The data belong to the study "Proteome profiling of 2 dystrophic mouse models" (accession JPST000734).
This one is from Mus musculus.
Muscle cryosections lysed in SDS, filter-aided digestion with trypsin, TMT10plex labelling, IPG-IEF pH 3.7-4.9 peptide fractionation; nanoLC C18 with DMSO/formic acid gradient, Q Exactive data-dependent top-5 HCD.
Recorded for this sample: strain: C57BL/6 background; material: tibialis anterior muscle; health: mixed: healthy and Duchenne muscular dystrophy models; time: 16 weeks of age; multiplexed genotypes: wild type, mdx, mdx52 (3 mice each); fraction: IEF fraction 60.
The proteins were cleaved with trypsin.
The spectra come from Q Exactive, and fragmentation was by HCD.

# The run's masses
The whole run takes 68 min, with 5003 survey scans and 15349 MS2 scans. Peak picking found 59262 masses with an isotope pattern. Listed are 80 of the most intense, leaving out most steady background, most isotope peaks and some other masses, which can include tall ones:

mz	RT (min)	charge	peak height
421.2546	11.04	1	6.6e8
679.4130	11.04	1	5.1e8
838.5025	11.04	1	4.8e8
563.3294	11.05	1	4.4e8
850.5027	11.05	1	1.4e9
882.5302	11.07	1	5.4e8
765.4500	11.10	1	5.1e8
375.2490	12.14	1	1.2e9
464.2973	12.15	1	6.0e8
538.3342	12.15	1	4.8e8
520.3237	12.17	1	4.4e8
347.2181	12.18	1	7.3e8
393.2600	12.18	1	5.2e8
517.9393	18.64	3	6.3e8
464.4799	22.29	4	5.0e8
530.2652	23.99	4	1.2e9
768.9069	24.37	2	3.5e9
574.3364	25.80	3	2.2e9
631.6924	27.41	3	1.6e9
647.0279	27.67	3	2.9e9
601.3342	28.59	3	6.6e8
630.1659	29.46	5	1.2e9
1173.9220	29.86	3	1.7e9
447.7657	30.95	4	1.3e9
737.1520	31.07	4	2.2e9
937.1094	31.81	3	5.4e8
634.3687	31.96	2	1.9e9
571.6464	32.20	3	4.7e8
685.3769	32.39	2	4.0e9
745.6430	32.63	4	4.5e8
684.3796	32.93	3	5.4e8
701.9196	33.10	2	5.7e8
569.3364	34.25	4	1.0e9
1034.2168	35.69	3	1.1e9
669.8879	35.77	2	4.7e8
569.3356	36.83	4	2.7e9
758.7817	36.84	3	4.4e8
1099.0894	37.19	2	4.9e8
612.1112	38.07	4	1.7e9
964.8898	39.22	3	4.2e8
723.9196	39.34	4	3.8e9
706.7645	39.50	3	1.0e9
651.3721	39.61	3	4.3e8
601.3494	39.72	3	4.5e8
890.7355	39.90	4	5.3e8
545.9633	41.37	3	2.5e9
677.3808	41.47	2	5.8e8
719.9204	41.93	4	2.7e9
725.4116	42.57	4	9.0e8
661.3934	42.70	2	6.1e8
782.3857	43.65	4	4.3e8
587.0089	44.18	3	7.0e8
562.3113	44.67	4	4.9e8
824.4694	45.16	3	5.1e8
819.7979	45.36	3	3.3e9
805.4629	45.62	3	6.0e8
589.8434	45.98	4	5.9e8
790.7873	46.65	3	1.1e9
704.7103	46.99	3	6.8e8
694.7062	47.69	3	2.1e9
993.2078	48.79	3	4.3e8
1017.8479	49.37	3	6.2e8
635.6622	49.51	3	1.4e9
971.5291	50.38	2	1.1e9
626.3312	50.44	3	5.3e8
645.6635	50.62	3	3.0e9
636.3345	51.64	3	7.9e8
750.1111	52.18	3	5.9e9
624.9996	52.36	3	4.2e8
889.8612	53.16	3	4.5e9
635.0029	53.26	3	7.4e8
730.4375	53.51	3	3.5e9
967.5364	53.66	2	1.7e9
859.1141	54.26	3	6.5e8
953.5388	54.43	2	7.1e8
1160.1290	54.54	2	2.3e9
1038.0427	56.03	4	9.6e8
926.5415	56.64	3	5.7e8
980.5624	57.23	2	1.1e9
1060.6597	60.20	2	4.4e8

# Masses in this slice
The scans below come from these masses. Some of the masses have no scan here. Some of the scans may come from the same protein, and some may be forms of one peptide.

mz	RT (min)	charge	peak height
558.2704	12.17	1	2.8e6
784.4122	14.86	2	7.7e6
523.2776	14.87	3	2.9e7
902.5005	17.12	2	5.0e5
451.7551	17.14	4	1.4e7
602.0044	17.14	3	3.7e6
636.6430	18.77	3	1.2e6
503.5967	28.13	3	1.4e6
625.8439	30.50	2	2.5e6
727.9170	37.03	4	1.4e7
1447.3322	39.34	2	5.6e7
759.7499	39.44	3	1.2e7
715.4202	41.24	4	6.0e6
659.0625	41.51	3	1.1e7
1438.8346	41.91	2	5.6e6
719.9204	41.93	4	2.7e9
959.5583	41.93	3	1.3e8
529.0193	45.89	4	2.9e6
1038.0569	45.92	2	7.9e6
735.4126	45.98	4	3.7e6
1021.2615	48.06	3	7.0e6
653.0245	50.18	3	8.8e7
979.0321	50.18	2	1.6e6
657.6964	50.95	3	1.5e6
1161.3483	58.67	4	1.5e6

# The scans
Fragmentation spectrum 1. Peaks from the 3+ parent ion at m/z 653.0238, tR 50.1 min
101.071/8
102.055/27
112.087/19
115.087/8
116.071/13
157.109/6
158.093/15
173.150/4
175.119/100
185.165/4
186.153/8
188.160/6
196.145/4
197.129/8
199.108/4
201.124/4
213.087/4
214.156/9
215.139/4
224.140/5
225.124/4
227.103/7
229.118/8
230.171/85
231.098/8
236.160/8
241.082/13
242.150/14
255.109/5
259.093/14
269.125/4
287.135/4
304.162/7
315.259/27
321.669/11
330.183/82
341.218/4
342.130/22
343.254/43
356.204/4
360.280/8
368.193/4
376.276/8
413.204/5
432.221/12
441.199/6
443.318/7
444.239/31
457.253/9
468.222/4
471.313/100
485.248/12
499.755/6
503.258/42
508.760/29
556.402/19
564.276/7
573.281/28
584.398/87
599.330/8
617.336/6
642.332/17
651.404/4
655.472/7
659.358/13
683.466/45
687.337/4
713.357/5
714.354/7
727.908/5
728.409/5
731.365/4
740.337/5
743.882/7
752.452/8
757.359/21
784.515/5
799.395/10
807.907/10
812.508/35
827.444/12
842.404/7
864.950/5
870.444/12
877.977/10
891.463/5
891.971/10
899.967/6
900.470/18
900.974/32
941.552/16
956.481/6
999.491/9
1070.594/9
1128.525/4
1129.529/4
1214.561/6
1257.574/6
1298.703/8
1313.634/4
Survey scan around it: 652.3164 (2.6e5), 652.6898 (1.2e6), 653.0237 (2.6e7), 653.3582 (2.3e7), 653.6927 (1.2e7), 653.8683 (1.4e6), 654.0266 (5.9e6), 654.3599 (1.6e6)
Potential peptides:
1) (+229.16)-IQLVEEELDRAQER: very strong, 99%
From: Tropomyosin alpha-1 chain (Tpm1, P58771) (or a close relative)
Matched peaks: immonium Q (101.07); immonium E (102.06); immonium R-NH3 (112.09); y1-H2O (157.11); y1-NH3 (158.09); y1 (175.12); internal VE-CO (201.12); internal QL-CO (214.16); internal VE (229.12); tag ion (230.17); internal EE-CO (231.10); internal EE-H2O (241.08); internal QL (242.15); internal EE (259.09); y2-NH3 (287.14); y2 (304.16); a1 (315.26); y5-NH3^2 (321.67); y5^2 (330.18); internal QLV (341.22); b1 (343.25); internal RAQ (356.20); y3 (432.22); a2 (443.32); y7^2 (444.24); b2 (471.31); y4-H2O (485.25); y8-H2O^2 (499.76); y4 (503.26); y8^2 (508.76); a3 (556.40); y9-H2O^2 (564.28); y9^2 (573.28); b3 (584.40); y5-NH3 (642.33); a4 (655.47); y5 (659.36); b4 (683.47); y11^2 (687.34); b10^2 (727.91); b10^2+i (728.41); y12^2 (743.88); y6-NH3 (757.36); a5 (784.52); y13-NH3^2 (799.40); y13^2 (807.91); b5 (812.51); y7-NH3 (870.44); b13^2 (891.97); b6 (941.55); y8-NH3 (999.49); b7 (1070.59); y9-NH3 (1128.53); y9-NH3+i (1129.53); y10-NH3 (1257.57); b9 (1298.70)

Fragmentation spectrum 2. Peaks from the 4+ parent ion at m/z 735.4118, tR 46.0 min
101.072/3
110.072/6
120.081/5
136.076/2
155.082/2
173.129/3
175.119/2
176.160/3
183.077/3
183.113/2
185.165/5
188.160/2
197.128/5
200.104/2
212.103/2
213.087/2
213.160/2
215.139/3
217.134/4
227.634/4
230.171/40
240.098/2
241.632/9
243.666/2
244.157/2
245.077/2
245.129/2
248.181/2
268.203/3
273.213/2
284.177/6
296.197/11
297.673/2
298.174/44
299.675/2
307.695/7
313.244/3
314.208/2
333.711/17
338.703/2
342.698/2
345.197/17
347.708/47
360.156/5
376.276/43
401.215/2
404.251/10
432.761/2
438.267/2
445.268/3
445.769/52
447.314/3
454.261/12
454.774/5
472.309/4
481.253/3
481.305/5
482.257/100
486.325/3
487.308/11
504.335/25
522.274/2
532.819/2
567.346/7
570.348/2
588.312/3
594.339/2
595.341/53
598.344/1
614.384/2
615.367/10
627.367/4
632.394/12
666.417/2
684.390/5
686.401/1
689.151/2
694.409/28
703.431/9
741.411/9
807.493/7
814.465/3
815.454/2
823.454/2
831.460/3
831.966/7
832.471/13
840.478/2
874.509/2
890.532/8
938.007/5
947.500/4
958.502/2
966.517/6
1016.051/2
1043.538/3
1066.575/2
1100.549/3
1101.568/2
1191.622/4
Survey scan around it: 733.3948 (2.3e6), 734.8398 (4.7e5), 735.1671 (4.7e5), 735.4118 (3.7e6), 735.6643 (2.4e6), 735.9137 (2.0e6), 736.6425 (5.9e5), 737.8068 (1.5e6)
Potential peptides:
1) (+229.16)-DHIVLTVGPDK(+229.16)NPFDEAQQK(+229.16): very strong, 99%
From: Ribosomal oxygenase 2 (Riox2, Q8CD15)
Matched peaks: immonium Q (101.07); immonium H (110.07); immonium F (120.08); internal GP (155.08); internal IV-CO (185.17); internal LT-H2O (197.13); internal AQ (200.10); internal NP (212.10); internal PD (213.09); internal IV (213.16); internal LT (215.14); internal PF-CO (217.13); tag ion (230.17); b2^2 (241.63); y2-NH3^2 (244.16); internal DE (245.08); internal PF (245.13); internal VLT-H2O (296.20); b3^2 (298.17); internal VLT (314.21); b4-H2O^2 (338.70); b1 (345.20); b4^2 (347.71); internal PFD (360.16); y1 (376.28); b5^2 (404.25); b6-H2O^2 (445.77); a2 (454.26); b6^2 (454.77); internal K(+229.16)N (472.31); b2 (482.26); y2-H2O (486.33); y2-NH3 (487.31); y2 (504.34); b8^2 (532.82); a3 (567.35); internal PDK(+229.16) (570.35); b3 (595.34); y3-H2O (614.38); y3-NH3 (615.37); internal GPDK(+229.16) (627.37); y3 (632.39); a4 (666.42); internal PDK(+229.16)N (684.39); y4-NH3 (686.40); b4 (694.41); y4 (703.43); b5 (807.49); y5-H2O (814.47); y5-NH3 (815.45); y10-NH3^2 (823.45); y10^2 (831.97); y5 (832.47); b12^2 (874.51); b6-H2O (890.53); y12^2 (938.01); y6 (947.50); y13^2 (966.52); y14^2 (1016.05); y15^2 (1066.58); y8 (1191.62)

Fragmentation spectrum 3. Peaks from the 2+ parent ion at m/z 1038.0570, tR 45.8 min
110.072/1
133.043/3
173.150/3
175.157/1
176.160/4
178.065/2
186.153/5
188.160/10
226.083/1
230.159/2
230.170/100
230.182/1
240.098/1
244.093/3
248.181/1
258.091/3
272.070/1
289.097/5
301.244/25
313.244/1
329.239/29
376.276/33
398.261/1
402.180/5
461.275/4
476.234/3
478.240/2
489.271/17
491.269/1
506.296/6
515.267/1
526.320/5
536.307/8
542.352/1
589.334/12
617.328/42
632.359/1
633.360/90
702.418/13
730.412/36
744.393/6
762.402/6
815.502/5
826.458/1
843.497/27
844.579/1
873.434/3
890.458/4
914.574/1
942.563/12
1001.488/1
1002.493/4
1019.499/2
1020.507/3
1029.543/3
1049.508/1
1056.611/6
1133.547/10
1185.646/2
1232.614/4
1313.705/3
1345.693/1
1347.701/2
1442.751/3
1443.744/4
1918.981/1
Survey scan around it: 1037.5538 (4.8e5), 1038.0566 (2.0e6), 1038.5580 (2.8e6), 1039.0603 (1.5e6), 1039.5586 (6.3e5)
Potential peptides:
1) (+229.16)-VC(+57.02)QLLVNEQEPC(+57.02)K(+229.16): very strong, 99%
From: Ubiquitin carboxyl-terminal hydrolase 47 (Usp47, Q8BY87)
Matched peaks: immonium C(cam) (133.04); internal NE-H2O (226.08); tag ion (230.17); internal NE (244.09); internal PC(+57.02) (258.09); internal C(+57.02)Q (289.10); a1 (301.24); b1 (329.24); y1 (376.28); internal C(+57.02)QL (402.18); a2 (461.28); b2 (489.27); internal C(+57.02)QLL (515.27); y2 (536.31); a3 (589.33); b3 (617.33); y3 (633.36); a4 (702.42); b4 (730.41); y4-H2O (744.39); y4 (762.40); a5 (815.50); b5 (843.50); y5-NH3 (873.43); y5 (890.46); a6 (914.57); b6 (942.56); y6-H2O (1001.49); y6 (1019.50); parent-NH3^2 (1029.54); b7 (1056.61); y7 (1133.55); b8 (1185.65); y8 (1232.61); b9 (1313.71); y9 (1345.69); b10 (1442.75); b10+i (1443.74)

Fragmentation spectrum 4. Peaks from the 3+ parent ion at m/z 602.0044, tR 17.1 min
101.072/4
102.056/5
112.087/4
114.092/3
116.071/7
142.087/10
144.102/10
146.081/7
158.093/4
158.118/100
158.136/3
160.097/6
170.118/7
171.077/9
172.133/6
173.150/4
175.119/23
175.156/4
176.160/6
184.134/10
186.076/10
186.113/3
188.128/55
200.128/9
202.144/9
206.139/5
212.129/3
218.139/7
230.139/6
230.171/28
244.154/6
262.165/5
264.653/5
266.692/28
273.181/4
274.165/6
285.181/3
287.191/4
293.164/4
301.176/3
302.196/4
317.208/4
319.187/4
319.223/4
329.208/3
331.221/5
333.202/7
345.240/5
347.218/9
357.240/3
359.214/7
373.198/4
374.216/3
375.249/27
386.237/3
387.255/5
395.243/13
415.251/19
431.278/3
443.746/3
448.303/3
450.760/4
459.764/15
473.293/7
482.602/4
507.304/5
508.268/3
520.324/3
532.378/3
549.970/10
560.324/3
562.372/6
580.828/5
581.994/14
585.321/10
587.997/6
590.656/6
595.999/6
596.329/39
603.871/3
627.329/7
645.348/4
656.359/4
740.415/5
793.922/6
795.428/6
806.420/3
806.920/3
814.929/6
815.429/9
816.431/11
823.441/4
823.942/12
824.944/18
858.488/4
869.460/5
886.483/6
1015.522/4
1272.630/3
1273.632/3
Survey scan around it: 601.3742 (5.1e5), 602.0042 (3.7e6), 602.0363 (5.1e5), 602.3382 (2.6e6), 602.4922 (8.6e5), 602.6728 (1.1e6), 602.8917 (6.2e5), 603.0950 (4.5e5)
Potential peptides:
1) (+229.16)-ERELEEQEK(+229.16)R: very strong, 98%
From: Ubiquitin carboxyl-terminal hydrolase 47 (Usp47, Q8BY87)
Matched peaks: immonium Q (101.07); immonium E (102.06); immonium R-NH3 (112.09); y1-NH3 (158.09); y1 (175.12); tag ion (230.17); y2^2 (266.69); a1 (331.22); b1 (359.21); y4-H2O^2 (386.24); y4^2 (395.24); b5^2 (443.75); y5-H2O^2 (450.76); y5^2 (459.76); y9^3 (482.60); b6^2 (508.27); y2 (532.38); y7^2 (580.83); parent-H2O^3 (596.00); parent-NH3^3 (596.33); b3-NH3 (627.33); y8^2 (645.35); b4-NH3 (740.42); a5 (858.49); b5-NH3 (869.46); b5 (886.48); b6 (1015.52); b8 (1272.63); b8+i (1273.63)

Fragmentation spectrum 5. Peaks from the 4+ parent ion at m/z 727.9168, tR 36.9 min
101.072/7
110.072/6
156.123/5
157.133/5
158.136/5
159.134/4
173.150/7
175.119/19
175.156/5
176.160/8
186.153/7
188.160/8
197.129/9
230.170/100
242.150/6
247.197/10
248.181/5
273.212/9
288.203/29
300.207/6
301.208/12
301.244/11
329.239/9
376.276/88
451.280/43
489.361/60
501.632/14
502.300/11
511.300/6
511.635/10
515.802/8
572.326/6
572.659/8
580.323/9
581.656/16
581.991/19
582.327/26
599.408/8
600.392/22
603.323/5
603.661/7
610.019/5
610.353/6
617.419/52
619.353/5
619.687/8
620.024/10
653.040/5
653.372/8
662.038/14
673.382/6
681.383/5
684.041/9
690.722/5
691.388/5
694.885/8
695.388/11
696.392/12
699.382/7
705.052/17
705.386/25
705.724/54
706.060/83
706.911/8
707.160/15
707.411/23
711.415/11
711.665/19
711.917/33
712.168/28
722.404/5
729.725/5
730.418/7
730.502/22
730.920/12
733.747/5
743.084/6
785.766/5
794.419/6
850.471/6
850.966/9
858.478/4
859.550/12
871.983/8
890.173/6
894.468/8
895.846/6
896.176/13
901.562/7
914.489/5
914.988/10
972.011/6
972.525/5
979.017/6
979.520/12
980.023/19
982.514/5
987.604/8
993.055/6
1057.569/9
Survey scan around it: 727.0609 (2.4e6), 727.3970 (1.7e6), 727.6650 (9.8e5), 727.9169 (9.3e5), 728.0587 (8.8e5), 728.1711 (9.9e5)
Potential peptides:
1) (+229.16)-AQK(+229.16)DEEK(+229.16)M(+31.99)EIQEIQLK(+229.16): strong, 85%
From: Tropomyosin alpha-1 chain (Tpm1, P58771)
Matched peaks: immonium Q (101.07); tag ion (230.17); a1 (273.21); b1 (301.21); y1 (376.28); b4^2 (451.28); y2 (489.36); b5^2 (515.80); b6^2 (580.32); y3-H2O (599.41); y3-NH3 (600.39); b9^3 (603.66); y3 (617.42); b11^3 (684.04); y4 (730.50); y5 (859.55); y6 (987.60)

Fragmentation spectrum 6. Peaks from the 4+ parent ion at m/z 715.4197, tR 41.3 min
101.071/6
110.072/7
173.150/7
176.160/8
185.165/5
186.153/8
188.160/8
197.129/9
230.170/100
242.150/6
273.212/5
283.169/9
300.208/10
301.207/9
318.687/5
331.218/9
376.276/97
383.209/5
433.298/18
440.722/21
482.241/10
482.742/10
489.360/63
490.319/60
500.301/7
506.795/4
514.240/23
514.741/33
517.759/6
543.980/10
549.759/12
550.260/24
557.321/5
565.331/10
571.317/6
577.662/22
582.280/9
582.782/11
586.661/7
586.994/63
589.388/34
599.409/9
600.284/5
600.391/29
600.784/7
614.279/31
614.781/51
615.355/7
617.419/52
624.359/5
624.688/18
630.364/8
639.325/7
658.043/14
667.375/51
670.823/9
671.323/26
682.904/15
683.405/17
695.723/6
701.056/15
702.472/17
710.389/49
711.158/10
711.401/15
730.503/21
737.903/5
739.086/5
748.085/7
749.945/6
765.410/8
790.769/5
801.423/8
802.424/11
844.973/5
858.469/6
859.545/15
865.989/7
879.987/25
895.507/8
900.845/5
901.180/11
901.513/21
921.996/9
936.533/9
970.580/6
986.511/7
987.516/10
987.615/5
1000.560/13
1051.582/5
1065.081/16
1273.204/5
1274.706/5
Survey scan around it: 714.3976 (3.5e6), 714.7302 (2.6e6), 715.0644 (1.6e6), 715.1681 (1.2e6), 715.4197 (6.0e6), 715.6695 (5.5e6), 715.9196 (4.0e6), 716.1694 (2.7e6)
Relative to scan 5, this peptide measures about 49.99 Da lighter. Recurring here: that scan's b1, y1, y2, y3, y4 and y5. Moved by the same mass, divided by the ion's charge: that scan's b9^3 to 586.99, b11^3 to 667.38.
Potential peptides:
1) (+229.16)-AQK(+229.16)D(-18.01)EEK(+229.16)MEIQEIQLK(+229.16): moderate, 75%
2) (+229.16)-AQK(+229.16)DE(-18.01)EK(+229.16)MEIQEIQLK(+229.16): very weak, 10%
Positional isomers that this scan does not fully resolve.
From: Tropomyosin alpha-1 chain (Tpm1, P58771)
Matched peaks, assuming the first: immonium Q (101.07); tag ion (230.17); a1 (273.21); b1 (301.21); y1 (376.28); y2 (489.36); b7^3 (500.30); b5^2 (506.80); b8^3 (543.98); b6^2 (571.32); b9^3 (586.99); y3-H2O (599.41); y3-NH3 (600.39); y3 (617.42); b10^3 (624.69); b11^3 (667.38); b12^3 (710.39); parent-NH3^4 (711.16); y4 (730.50); b13^3 (748.09); b7^2 (749.95); b14^3 (790.77); y5 (859.55); b9^2 (879.99); b10^2 (936.53); y6-NH3 (970.58); b11^2 (1000.56); b12^2 (1065.08)

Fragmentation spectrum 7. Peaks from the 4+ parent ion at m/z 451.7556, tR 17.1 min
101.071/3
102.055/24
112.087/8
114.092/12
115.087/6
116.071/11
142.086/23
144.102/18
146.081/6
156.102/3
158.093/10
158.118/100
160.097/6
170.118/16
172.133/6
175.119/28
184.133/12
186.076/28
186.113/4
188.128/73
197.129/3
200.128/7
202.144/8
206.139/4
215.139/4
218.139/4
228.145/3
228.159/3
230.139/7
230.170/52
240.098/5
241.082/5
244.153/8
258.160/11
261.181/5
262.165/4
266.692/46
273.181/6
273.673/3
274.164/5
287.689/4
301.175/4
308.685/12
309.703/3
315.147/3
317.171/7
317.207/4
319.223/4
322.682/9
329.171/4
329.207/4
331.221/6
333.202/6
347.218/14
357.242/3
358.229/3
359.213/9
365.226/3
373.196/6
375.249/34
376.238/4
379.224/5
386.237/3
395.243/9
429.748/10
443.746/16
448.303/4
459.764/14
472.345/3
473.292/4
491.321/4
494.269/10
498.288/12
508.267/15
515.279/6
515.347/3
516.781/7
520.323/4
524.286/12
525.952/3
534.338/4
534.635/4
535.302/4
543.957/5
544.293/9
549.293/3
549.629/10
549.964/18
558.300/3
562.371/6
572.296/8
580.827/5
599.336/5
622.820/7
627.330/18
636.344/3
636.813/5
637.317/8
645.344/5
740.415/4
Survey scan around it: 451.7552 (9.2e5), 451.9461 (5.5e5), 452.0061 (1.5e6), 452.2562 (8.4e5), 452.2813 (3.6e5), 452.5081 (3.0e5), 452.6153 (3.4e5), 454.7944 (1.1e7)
The same neutral mass as scan 4, in a different charge state and at about the same time. Shared peaks include scan 4's b5^2, b6^2, y1, y2^2, y4^2, y5^2, y7^2 and y8^2.
Potential peptides:
1) (+229.16)-ERELEEQEK(+229.16)R: very strong, 99%
From: Ubiquitin carboxyl-terminal hydrolase 47 (Usp47, Q8BY87)
Matched peaks: immonium Q (101.07); immonium E (102.06); immonium R-NH3 (112.09); y1-NH3 (158.09); y1 (175.12); tag ion (230.17); b2^2 (258.16); y2^2 (266.69); b3^2 (322.68); a1 (331.22); b1 (359.21); b4^2 (379.22); y4-H2O^2 (386.24); y4^2 (395.24); b5^2 (443.75); y5^2 (459.76); b2-NH3 (498.29); b6^2 (508.27); y6-H2O^2 (515.28); y2-NH3 (515.35); y6^2 (524.29); b7^2 (572.30); y7^2 (580.83); b3-NH3 (627.33); y8-H2O^2 (636.34); b8^2 (636.81); y8^2 (645.34); b4-NH3 (740.42)

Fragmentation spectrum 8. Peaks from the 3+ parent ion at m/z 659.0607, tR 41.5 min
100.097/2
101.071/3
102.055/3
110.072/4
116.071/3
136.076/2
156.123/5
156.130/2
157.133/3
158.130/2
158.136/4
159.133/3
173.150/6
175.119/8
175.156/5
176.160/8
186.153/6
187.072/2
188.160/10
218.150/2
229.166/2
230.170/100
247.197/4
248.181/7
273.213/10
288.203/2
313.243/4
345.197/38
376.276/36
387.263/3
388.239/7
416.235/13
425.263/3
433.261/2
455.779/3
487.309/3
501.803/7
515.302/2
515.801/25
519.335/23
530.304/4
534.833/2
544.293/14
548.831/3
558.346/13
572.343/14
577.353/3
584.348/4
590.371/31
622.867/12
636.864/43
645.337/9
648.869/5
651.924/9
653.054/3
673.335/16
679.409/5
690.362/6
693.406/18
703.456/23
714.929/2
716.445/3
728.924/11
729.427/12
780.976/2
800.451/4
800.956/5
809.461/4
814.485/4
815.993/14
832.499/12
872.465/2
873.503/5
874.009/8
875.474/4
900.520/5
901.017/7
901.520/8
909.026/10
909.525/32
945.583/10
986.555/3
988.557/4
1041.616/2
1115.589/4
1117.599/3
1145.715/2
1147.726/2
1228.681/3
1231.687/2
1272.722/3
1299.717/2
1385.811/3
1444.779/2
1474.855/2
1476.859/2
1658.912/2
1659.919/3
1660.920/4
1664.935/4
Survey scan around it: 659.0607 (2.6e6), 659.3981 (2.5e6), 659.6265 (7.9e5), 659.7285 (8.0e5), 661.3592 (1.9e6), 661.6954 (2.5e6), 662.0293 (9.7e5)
Potential peptides:
1) (+229.16)-DAQEK(+229.16)LELAE(+14.02)K(+229.16): strong, 90%
From: Tropomyosin alpha-1 chain (Tpm1, P58771) (or a close relative)
Matched peaks: immonium Q (101.07); immonium E (102.06); tag ion (230.17); b1 (345.20); y1 (376.28); a2 (388.24); b2 (416.24); internal EK(+229.16) (487.31); b5^2 (515.80); y2 (519.34); b3 (544.29); b6^2 (572.34); y3 (590.37); b7^2 (636.86); a4 (645.34); y7^2 (651.92); parent-H2O^3 (653.05); b4 (673.34); b8^2 (693.41); y4 (703.46); y8^2 (716.45); b9^2 (728.92); b9^2+i (729.43); b10^2 (800.45); b10^2+i (800.96); y5-H2O (814.49); y10^2 (815.99); y5 (832.50); y6 (945.58); b7 (1272.72); b8 (1385.81)

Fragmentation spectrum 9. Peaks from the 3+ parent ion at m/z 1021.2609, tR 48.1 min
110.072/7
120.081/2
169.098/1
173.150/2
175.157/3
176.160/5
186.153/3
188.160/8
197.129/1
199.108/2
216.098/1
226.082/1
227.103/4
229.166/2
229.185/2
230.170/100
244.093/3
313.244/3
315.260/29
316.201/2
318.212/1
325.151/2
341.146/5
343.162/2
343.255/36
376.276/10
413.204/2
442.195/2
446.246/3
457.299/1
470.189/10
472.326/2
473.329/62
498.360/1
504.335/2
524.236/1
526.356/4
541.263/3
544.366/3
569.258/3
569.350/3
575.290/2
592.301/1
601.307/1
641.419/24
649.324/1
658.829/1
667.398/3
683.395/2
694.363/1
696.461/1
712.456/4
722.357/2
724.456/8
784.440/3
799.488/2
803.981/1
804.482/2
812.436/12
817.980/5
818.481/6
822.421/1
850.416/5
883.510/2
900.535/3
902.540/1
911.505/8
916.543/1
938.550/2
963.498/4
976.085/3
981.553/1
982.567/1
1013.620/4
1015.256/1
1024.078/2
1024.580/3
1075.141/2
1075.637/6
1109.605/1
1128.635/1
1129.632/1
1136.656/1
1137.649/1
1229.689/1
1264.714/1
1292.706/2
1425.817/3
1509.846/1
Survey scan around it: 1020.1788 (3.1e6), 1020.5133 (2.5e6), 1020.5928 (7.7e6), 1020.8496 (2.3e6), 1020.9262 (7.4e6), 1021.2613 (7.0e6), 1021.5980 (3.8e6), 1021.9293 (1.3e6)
Potential peptides:
1) (+229.16)-IPENEVPTPAK(+229.16)PVTDLTSAPAPK(+229.16) picked at isotope +2: very strong, 99%
From: Intersectin-1 (Itsn1, Q9Z0R4)
Matched peaks: internal PA (169.10); internal VP (197.13); internal PT (199.11); internal EN-CO (216.10); internal EN-H2O (226.08); internal PE (227.10); tag ion (230.17); internal EN (244.09); a1 (315.26); internal NEV-H2O (325.15); internal PEN (341.15); internal NEV (343.16); b1 (343.26); y1 (376.28); internal PVTD (413.20); internal PENE (470.19); y2 (473.33); y3-H2O (526.36); y3 (544.37); internal PENEV (569.26); b3 (569.35); y4 (641.42); b4 (683.40); y5 (712.46); internal PTPAK(+229.16) (724.46); a5 (784.44); y6 (799.49); b5 (812.44); b11^2 (817.98); b11^2+i (818.48); y7-NH3 (883.51); y7 (900.54); b6 (911.51); y15^2 (976.09); y8 (1013.62); b15^2 (1024.08); b15^2+i (1024.58); y17^2 (1075.14); y17^2+i (1075.64); b8 (1109.61); y10 (1229.69); y12 (1425.82)

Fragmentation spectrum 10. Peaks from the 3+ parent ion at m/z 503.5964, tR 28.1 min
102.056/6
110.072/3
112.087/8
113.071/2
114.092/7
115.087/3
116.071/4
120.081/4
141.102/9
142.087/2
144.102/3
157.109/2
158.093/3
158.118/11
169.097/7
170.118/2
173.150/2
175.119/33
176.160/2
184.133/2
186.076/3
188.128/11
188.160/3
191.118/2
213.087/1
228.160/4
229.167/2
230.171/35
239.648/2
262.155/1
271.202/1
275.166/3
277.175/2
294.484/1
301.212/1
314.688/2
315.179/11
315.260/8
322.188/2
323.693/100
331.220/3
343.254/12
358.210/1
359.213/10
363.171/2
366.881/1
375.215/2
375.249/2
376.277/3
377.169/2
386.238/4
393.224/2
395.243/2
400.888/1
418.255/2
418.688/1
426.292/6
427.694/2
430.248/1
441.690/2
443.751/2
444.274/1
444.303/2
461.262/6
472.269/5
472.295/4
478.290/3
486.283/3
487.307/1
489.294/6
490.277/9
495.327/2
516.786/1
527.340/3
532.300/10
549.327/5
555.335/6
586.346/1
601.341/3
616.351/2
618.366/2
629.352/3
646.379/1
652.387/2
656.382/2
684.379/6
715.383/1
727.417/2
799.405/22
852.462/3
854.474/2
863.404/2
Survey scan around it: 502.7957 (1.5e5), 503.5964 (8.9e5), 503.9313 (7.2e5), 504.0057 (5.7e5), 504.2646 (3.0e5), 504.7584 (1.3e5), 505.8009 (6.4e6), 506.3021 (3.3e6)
Potential peptides:
1) (+229.16)-LM(+15.99)EEDPAFRR: very strong, 98%
From: Kinesin-like protein KIF1C (Kif1c, O35071)
Matched peaks: immonium E (102.06); immonium R-NH3 (112.09); immonium F (120.08); internal PA-CO (141.10); y1-H2O (157.11); y1-NH3 (158.09); internal PA (169.10); y1 (175.12); internal DP (213.09); tag ion (230.17); y3^2 (239.65); y4^2 (275.17); y5-NH3^2 (315.18); a1 (315.26); y5^2 (323.69); y2 (331.22); b1 (343.25); internal AFR (375.22); b2-CH4SO (426.29); y3-NH3 (461.26); internal PAFR (472.27); y3 (478.29); y4-NH3 (532.30); y4 (549.33); b3-CH4SO (555.34); y5-NH3 (629.35); y5 (646.38); b4-CH4SO (684.38); b5-CH4SO (799.41); b5 (863.40)

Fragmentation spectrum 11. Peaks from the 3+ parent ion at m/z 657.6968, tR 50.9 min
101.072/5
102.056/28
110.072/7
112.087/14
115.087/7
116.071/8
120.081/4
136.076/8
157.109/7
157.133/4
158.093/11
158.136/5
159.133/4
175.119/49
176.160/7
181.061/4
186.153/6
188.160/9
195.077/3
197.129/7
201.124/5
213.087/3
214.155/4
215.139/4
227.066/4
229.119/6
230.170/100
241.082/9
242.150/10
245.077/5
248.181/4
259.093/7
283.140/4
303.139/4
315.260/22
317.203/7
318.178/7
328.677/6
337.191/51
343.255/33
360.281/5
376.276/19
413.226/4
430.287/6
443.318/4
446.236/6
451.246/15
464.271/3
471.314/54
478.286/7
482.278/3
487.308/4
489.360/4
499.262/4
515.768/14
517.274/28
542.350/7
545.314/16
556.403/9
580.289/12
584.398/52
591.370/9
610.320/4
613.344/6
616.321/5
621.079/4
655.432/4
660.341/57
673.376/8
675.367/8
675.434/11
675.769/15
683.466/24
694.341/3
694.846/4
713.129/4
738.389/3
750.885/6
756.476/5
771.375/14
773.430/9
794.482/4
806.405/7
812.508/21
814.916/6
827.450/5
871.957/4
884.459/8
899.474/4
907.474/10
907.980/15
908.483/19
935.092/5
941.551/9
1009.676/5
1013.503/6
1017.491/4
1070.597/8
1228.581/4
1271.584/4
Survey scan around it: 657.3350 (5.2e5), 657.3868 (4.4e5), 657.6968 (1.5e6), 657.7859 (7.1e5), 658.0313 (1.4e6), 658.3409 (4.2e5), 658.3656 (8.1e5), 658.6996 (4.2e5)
Against scan 1, this peptide measures about 14.02 Da heavier. Recurring here: scan 1's b1, b2, b3, b4, b5, b6, b7 and y1. Moved by the same mass, divided by the ion's charge: that scan's y2 to 318.18, y3 to 446.24, y4 to 517.27, y5 to 673.38, y5^2 to 337.19.
Potential peptides:
1) (+229.16)-IQLVEEELDRAQE(+14.02)R: strong, 90%
From: Tropomyosin alpha-1 chain (Tpm1, P58771) (or a close relative)
Matched peaks: immonium Q (101.07); immonium E (102.06); immonium R-NH3 (112.09); y1-H2O (157.11); y1-NH3 (158.09); y1 (175.12); internal VE-CO (201.12); internal QL-CO (214.16); internal VE (229.12); tag ion (230.17); internal EE-H2O (241.08); internal QL (242.15); internal EE (259.09); a1 (315.26); y2 (318.18); y5-NH3^2 (328.68); y5^2 (337.19); b1 (343.26); a2 (443.32); y3 (446.24); y7^2 (451.25); b2 (471.31); y4-H2O (499.26); y8^2 (515.77); y4 (517.27); a3 (556.40); y9^2 (580.29); b3 (584.40); y5 (673.38); b4 (683.47); y11^2 (694.34); y11^2+i (694.85); y12^2 (750.89); y6-NH3 (771.38); y13-NH3^2 (806.41); b5 (812.51); y13^2 (814.92); b12^2 (827.45); y7-NH3 (884.46); b6 (941.55); y8-NH3 (1013.50); b7 (1070.60); y10-NH3 (1271.58)

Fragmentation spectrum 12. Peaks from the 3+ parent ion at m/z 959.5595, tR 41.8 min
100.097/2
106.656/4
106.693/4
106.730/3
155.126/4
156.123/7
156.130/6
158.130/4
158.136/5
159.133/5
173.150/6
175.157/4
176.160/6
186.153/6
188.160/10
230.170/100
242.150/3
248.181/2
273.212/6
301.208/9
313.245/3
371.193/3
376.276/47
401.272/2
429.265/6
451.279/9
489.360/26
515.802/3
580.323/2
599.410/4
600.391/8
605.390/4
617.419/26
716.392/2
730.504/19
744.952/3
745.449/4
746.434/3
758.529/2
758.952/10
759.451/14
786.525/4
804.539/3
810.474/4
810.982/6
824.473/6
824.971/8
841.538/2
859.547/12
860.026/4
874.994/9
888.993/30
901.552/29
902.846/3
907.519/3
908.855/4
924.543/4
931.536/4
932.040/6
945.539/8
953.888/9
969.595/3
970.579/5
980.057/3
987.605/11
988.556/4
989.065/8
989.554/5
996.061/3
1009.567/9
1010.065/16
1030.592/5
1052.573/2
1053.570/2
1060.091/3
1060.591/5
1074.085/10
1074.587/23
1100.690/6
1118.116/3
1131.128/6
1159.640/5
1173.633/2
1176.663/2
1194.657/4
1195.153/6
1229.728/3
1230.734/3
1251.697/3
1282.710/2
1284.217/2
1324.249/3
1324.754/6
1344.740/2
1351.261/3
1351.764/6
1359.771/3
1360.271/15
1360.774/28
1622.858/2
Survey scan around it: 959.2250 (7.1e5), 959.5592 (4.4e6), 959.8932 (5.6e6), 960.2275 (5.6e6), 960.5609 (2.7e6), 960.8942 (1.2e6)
Against scan 5, the neutral mass is about 31.98 Da lighter. The peaks in common include scan 5's b5^2, b6^2, y1, y2, y3, y4, y5 and y6.
Potential peptides:
1) (+229.16)-AQK(+229.16)DEEK(+229.16)MEIQEIQLK(+229.16): very strong, 99%
From: Tropomyosin alpha-1 chain (Tpm1, P58771)
Matched peaks: tag ion (230.17); internal IQ (242.15); a1 (273.21); b1 (301.21); internal EIQ (371.19); y1 (376.28); a2 (401.27); b2 (429.27); b4^2 (451.28); y2 (489.36); b5^2 (515.80); b6^2 (580.32); y3-H2O (599.41); y3-NH3 (600.39); y3 (617.42); y4 (730.50); a3 (758.53); b7^2 (758.95); b7^2+i (759.45); b3 (786.53); b8^2 (824.47); b8^2+i (824.97); y5-H2O (841.54); y5 (859.55); b9^2 (888.99); b4 (901.55); b10^2 (945.54); parent-NH3^3 (953.89); y6-H2O (969.60); y6-NH3 (970.58); y12-NH3^2 (980.06); y6 (987.61); y12^2 (988.56); y12^2+i (989.07); b11^2 (1009.57); b11^2+i (1010.07); b5 (1030.59); b12^2 (1074.09); b12^2+i (1074.59); y7 (1100.69); b6 (1159.64); b14^2 (1194.66); b14^2+i (1195.15); y8 (1229.73); y8+i (1230.73); y9 (1360.77)

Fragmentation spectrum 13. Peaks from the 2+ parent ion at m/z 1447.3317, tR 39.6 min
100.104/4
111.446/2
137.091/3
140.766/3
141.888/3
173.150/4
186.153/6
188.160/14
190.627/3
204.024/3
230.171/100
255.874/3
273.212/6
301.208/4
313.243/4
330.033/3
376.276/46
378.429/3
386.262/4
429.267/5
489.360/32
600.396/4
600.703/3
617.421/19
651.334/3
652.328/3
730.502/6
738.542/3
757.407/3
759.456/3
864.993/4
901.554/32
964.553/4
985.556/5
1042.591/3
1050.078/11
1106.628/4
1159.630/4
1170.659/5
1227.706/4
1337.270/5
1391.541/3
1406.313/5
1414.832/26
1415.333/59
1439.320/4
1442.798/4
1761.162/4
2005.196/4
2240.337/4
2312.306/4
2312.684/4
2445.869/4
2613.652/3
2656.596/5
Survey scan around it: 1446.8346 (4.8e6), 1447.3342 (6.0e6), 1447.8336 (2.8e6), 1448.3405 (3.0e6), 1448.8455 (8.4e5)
Potential peptides:
1) (+229.16)-AQK(+229.16)DEEK(+229.16)M(+15.99)EIQEIQLK(+229.16) picked at isotope +1: very strong, 98%
From: Tropomyosin alpha-1 chain (Tpm1, P58771)
Matched peaks: tag ion (230.17); a1 (273.21); b1 (301.21); y1 (376.28); b2 (429.27); y2 (489.36); y3-NH3 (600.40); y3 (617.42); y4 (730.50); b4 (901.55); b6 (1159.63); parent-CH4SO^2 (1414.83); parent-CH4SO^2+i (1415.33)

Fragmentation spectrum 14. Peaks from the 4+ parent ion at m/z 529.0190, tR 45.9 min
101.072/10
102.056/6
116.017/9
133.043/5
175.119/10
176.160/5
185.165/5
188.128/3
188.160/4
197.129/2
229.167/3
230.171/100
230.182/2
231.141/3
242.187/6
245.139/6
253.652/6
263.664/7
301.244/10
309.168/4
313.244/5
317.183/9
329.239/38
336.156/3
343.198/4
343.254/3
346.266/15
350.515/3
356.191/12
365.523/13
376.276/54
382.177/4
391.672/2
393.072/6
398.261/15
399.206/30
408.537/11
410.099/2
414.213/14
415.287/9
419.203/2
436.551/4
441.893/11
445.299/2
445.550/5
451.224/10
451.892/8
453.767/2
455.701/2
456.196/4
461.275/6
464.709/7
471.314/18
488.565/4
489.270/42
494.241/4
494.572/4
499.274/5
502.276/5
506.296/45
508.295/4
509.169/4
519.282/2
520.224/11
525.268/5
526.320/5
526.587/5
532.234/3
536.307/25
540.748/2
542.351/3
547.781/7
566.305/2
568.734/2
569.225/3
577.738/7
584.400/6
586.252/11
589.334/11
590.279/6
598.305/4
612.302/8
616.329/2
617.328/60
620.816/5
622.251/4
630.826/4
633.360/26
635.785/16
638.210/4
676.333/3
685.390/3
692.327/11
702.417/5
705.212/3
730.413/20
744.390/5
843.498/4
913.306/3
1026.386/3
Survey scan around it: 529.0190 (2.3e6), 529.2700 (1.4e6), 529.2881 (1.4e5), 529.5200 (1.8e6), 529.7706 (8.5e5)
Relative to scan 3, this peptide measures about 37.95 Da heavier. Recurring here: scan 3's b1, b2, b3, b4, b5, y1, y2 and y3.
Potential peptides:
1) (+229.16)-VC(+57.02)QLLVNEQEPC(+57.02)K(+229.16), carrying a calcium ion in place of two protons (+37.947 Da) at an undetermined site: strong, 90%
From: Ubiquitin carboxyl-terminal hydrolase 47 (Usp47, Q8BY87)
Matched peaks: immonium Q (101.07); immonium E (102.06); immonium C(cam) (133.04); tag ion (230.17); a1 (301.24); y3^2 (317.18); b1 (329.24); y1 (376.28); internal NE(+37.95)Q (410.10); a2 (461.28); b2 (489.27); internal VNE(+37.95)Q (509.17); y2-NH3 (519.28); y6-H2O^2 (520.22); y2 (536.31); y7-NH3^2 (577.74); y7^2 (586.25); a3 (589.33); y3-NH3 (616.33); b3 (617.33); y3 (633.36); y8^2 (635.79); y9^2 (692.33); a4 (702.42); b4 (730.41); y4-H2O (744.39); b5 (843.50)

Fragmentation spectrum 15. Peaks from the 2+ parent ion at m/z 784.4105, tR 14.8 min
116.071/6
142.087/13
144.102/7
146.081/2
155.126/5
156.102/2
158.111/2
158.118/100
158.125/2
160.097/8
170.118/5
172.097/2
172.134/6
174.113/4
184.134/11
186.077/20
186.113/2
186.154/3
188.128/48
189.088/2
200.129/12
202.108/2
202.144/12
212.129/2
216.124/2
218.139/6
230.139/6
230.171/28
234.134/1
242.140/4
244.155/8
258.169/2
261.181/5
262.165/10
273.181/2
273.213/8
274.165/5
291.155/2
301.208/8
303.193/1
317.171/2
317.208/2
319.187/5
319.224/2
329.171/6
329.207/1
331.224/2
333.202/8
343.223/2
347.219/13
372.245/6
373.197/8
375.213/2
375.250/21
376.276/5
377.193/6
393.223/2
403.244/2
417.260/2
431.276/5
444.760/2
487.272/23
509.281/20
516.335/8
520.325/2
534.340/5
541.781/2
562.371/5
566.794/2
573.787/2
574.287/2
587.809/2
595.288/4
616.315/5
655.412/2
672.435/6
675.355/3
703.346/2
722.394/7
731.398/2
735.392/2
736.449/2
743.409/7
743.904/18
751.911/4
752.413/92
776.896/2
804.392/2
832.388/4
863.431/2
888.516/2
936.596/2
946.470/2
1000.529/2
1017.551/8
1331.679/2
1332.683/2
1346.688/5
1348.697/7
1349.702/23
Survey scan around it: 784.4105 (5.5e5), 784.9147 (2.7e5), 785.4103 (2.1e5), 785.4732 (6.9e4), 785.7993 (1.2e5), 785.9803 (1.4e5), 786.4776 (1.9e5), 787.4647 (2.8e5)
Potential peptides:
1) (+229.16)-AADESERGM(+15.99)K(+229.16): strong, 90%
From: Tropomyosin alpha-1 chain (Tpm1, P58771) (or a close relative)
Matched peaks: tag ion (230.17); a1 (273.21); b1 (301.21); b2 (372.25); y1 (376.28); b3 (487.27); y3-CH4SO (516.34); b4 (616.32); y4-CH4SO (672.44); a5 (675.36); b5 (703.35); parent-CH4SO^2 (752.41); a6 (804.39); b6 (832.39); y6-CH4SO (888.52); y7-CH4SO (1017.55)

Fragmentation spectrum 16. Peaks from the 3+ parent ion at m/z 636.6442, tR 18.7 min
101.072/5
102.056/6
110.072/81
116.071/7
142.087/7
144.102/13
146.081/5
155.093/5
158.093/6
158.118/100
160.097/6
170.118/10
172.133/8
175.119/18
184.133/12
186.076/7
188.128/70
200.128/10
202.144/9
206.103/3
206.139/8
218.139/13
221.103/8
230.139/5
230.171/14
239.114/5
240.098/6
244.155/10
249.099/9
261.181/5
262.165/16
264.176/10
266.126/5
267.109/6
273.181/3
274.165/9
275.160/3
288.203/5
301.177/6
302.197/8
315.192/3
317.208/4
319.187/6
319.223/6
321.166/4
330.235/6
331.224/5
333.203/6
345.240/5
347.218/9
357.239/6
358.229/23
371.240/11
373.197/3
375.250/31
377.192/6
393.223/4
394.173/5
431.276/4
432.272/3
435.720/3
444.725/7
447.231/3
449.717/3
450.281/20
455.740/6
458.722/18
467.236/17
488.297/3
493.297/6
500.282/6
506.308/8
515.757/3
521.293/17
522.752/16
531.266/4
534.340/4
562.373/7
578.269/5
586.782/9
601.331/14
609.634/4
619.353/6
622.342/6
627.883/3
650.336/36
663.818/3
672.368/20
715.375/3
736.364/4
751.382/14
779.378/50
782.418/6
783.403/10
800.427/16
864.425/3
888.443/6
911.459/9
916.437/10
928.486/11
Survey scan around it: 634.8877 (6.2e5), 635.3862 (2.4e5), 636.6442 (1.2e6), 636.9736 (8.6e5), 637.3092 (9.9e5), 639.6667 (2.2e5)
Potential peptides:
1) (+229.16)-QYEEHQQATEM(+15.99)LR: very strong, 99%
From: A-kinase anchor protein 9 (Akap9, Q70FJ1)
Matched peaks: immonium Q (101.07); immonium E (102.06); immonium H (110.07); y1-NH3 (158.09); y1 (175.12); tag ion (230.17); y2 (288.20); a1 (330.24); b1 (358.23); y3-CH4SO (371.24); b5-H2O^2 (449.72); b5^2 (458.72); a2 (493.30); y4-CH4SO (500.28); b2 (521.29); b6^2 (522.75); b7-NH3^2 (578.27); b7^2 (586.78); y5-CH4SO (601.33); a3 (622.34); b3 (650.34); b9-H2O^2 (663.82); y6-CH4SO (672.37); y6 (736.36); a4 (751.38); b4 (779.38); y7-CH4SO (800.43); y7 (864.43); a5 (888.44); b5 (916.44); y8-CH4SO (928.49)

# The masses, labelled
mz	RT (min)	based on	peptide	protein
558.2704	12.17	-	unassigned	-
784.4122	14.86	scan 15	(+229.16)-AADESERGM(+15.99)K(+229.16)	Tpm1 (or a close relative)
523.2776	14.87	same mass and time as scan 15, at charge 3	(+229.16)-AADESERGM(+15.99)K(+229.16)	Tpm1 (or a close relative)
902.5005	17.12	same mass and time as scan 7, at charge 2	(+229.16)-ERELEEQEK(+229.16)R	Usp47
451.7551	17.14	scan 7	(+229.16)-ERELEEQEK(+229.16)R	Usp47
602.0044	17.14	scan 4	(+229.16)-ERELEEQEK(+229.16)R	Usp47
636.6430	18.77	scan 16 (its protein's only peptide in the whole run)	(+229.16)-QYEEHQQATEM(+15.99)LR	Akap9 (rests on one peptide)
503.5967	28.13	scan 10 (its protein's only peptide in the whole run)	(+229.16)-LM(+15.99)EEDPAFRR	Kif1c (rests on one peptide)
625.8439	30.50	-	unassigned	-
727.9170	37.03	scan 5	(+229.16)-AQK(+229.16)DEEK(+229.16)M(+31.99)EIQEIQLK(+229.16)	Tpm1
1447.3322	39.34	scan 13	(+229.16)-AQK(+229.16)DEEK(+229.16)M(+15.99)EIQEIQLK(+229.16) picked at isotope +1	Tpm1
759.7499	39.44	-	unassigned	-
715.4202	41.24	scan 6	(+229.16)-AQK(+229.16)D(-18.01)EEK(+229.16)MEIQEIQLK(+229.16) (site uncertain)	Tpm1
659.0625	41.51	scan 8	(+229.16)-DAQEK(+229.16)LELAE(+14.02)K(+229.16)	Tpm1 (or a close relative)
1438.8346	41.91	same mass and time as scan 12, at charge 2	(+229.16)-AQK(+229.16)DEEK(+229.16)MEIQEIQLK(+229.16)	Tpm1
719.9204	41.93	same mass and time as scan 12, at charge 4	(+229.16)-AQK(+229.16)DEEK(+229.16)MEIQEIQLK(+229.16)	Tpm1
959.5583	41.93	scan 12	(+229.16)-AQK(+229.16)DEEK(+229.16)MEIQEIQLK(+229.16)	Tpm1
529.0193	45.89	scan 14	(+229.16)-VC(+57.02)QLLVNEQEPC(+57.02)K(+229.16) with a calcium ion in place of two protons (+37.947 Da) (unlocalised)	Usp47
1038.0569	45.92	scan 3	(+229.16)-VC(+57.02)QLLVNEQEPC(+57.02)K(+229.16)	Usp47
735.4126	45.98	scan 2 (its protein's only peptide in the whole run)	(+229.16)-DHIVLTVGPDK(+229.16)NPFDEAQQK(+229.16)	Riox2 (rests on one peptide)
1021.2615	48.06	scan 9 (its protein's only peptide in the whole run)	(+229.16)-IPENEVPTPAK(+229.16)PVTDLTSAPAPK(+229.16) picked at isotope +2	Itsn1 (rests on one peptide)
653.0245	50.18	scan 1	(+229.16)-IQLVEEELDRAQER	Tpm1 (or a close relative)
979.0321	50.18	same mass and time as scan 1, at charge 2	(+229.16)-IQLVEEELDRAQER	Tpm1 (or a close relative)
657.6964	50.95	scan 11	(+229.16)-IQLVEEELDRAQE(+14.02)R	Tpm1 (or a close relative)
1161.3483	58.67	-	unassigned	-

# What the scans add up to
- Scans 1, 5, 6, 8, 11, 12, 13 and 15: 4 peptides of Tropomyosin alpha-1 chain (Tpm1, P58771). These scans cover residues 66-76, 92-105, 119-128 and 134-149 of its 284 residues. 3 of the peptides could also come from a close relative.
- Scans 3, 4, 7 and 14: 2 peptides of Ubiquitin carboxyl-terminal hydrolase 47 (Usp47, Q8BY87). These scans cover residues 589-598 and 1128-1140 of its 1376 residues.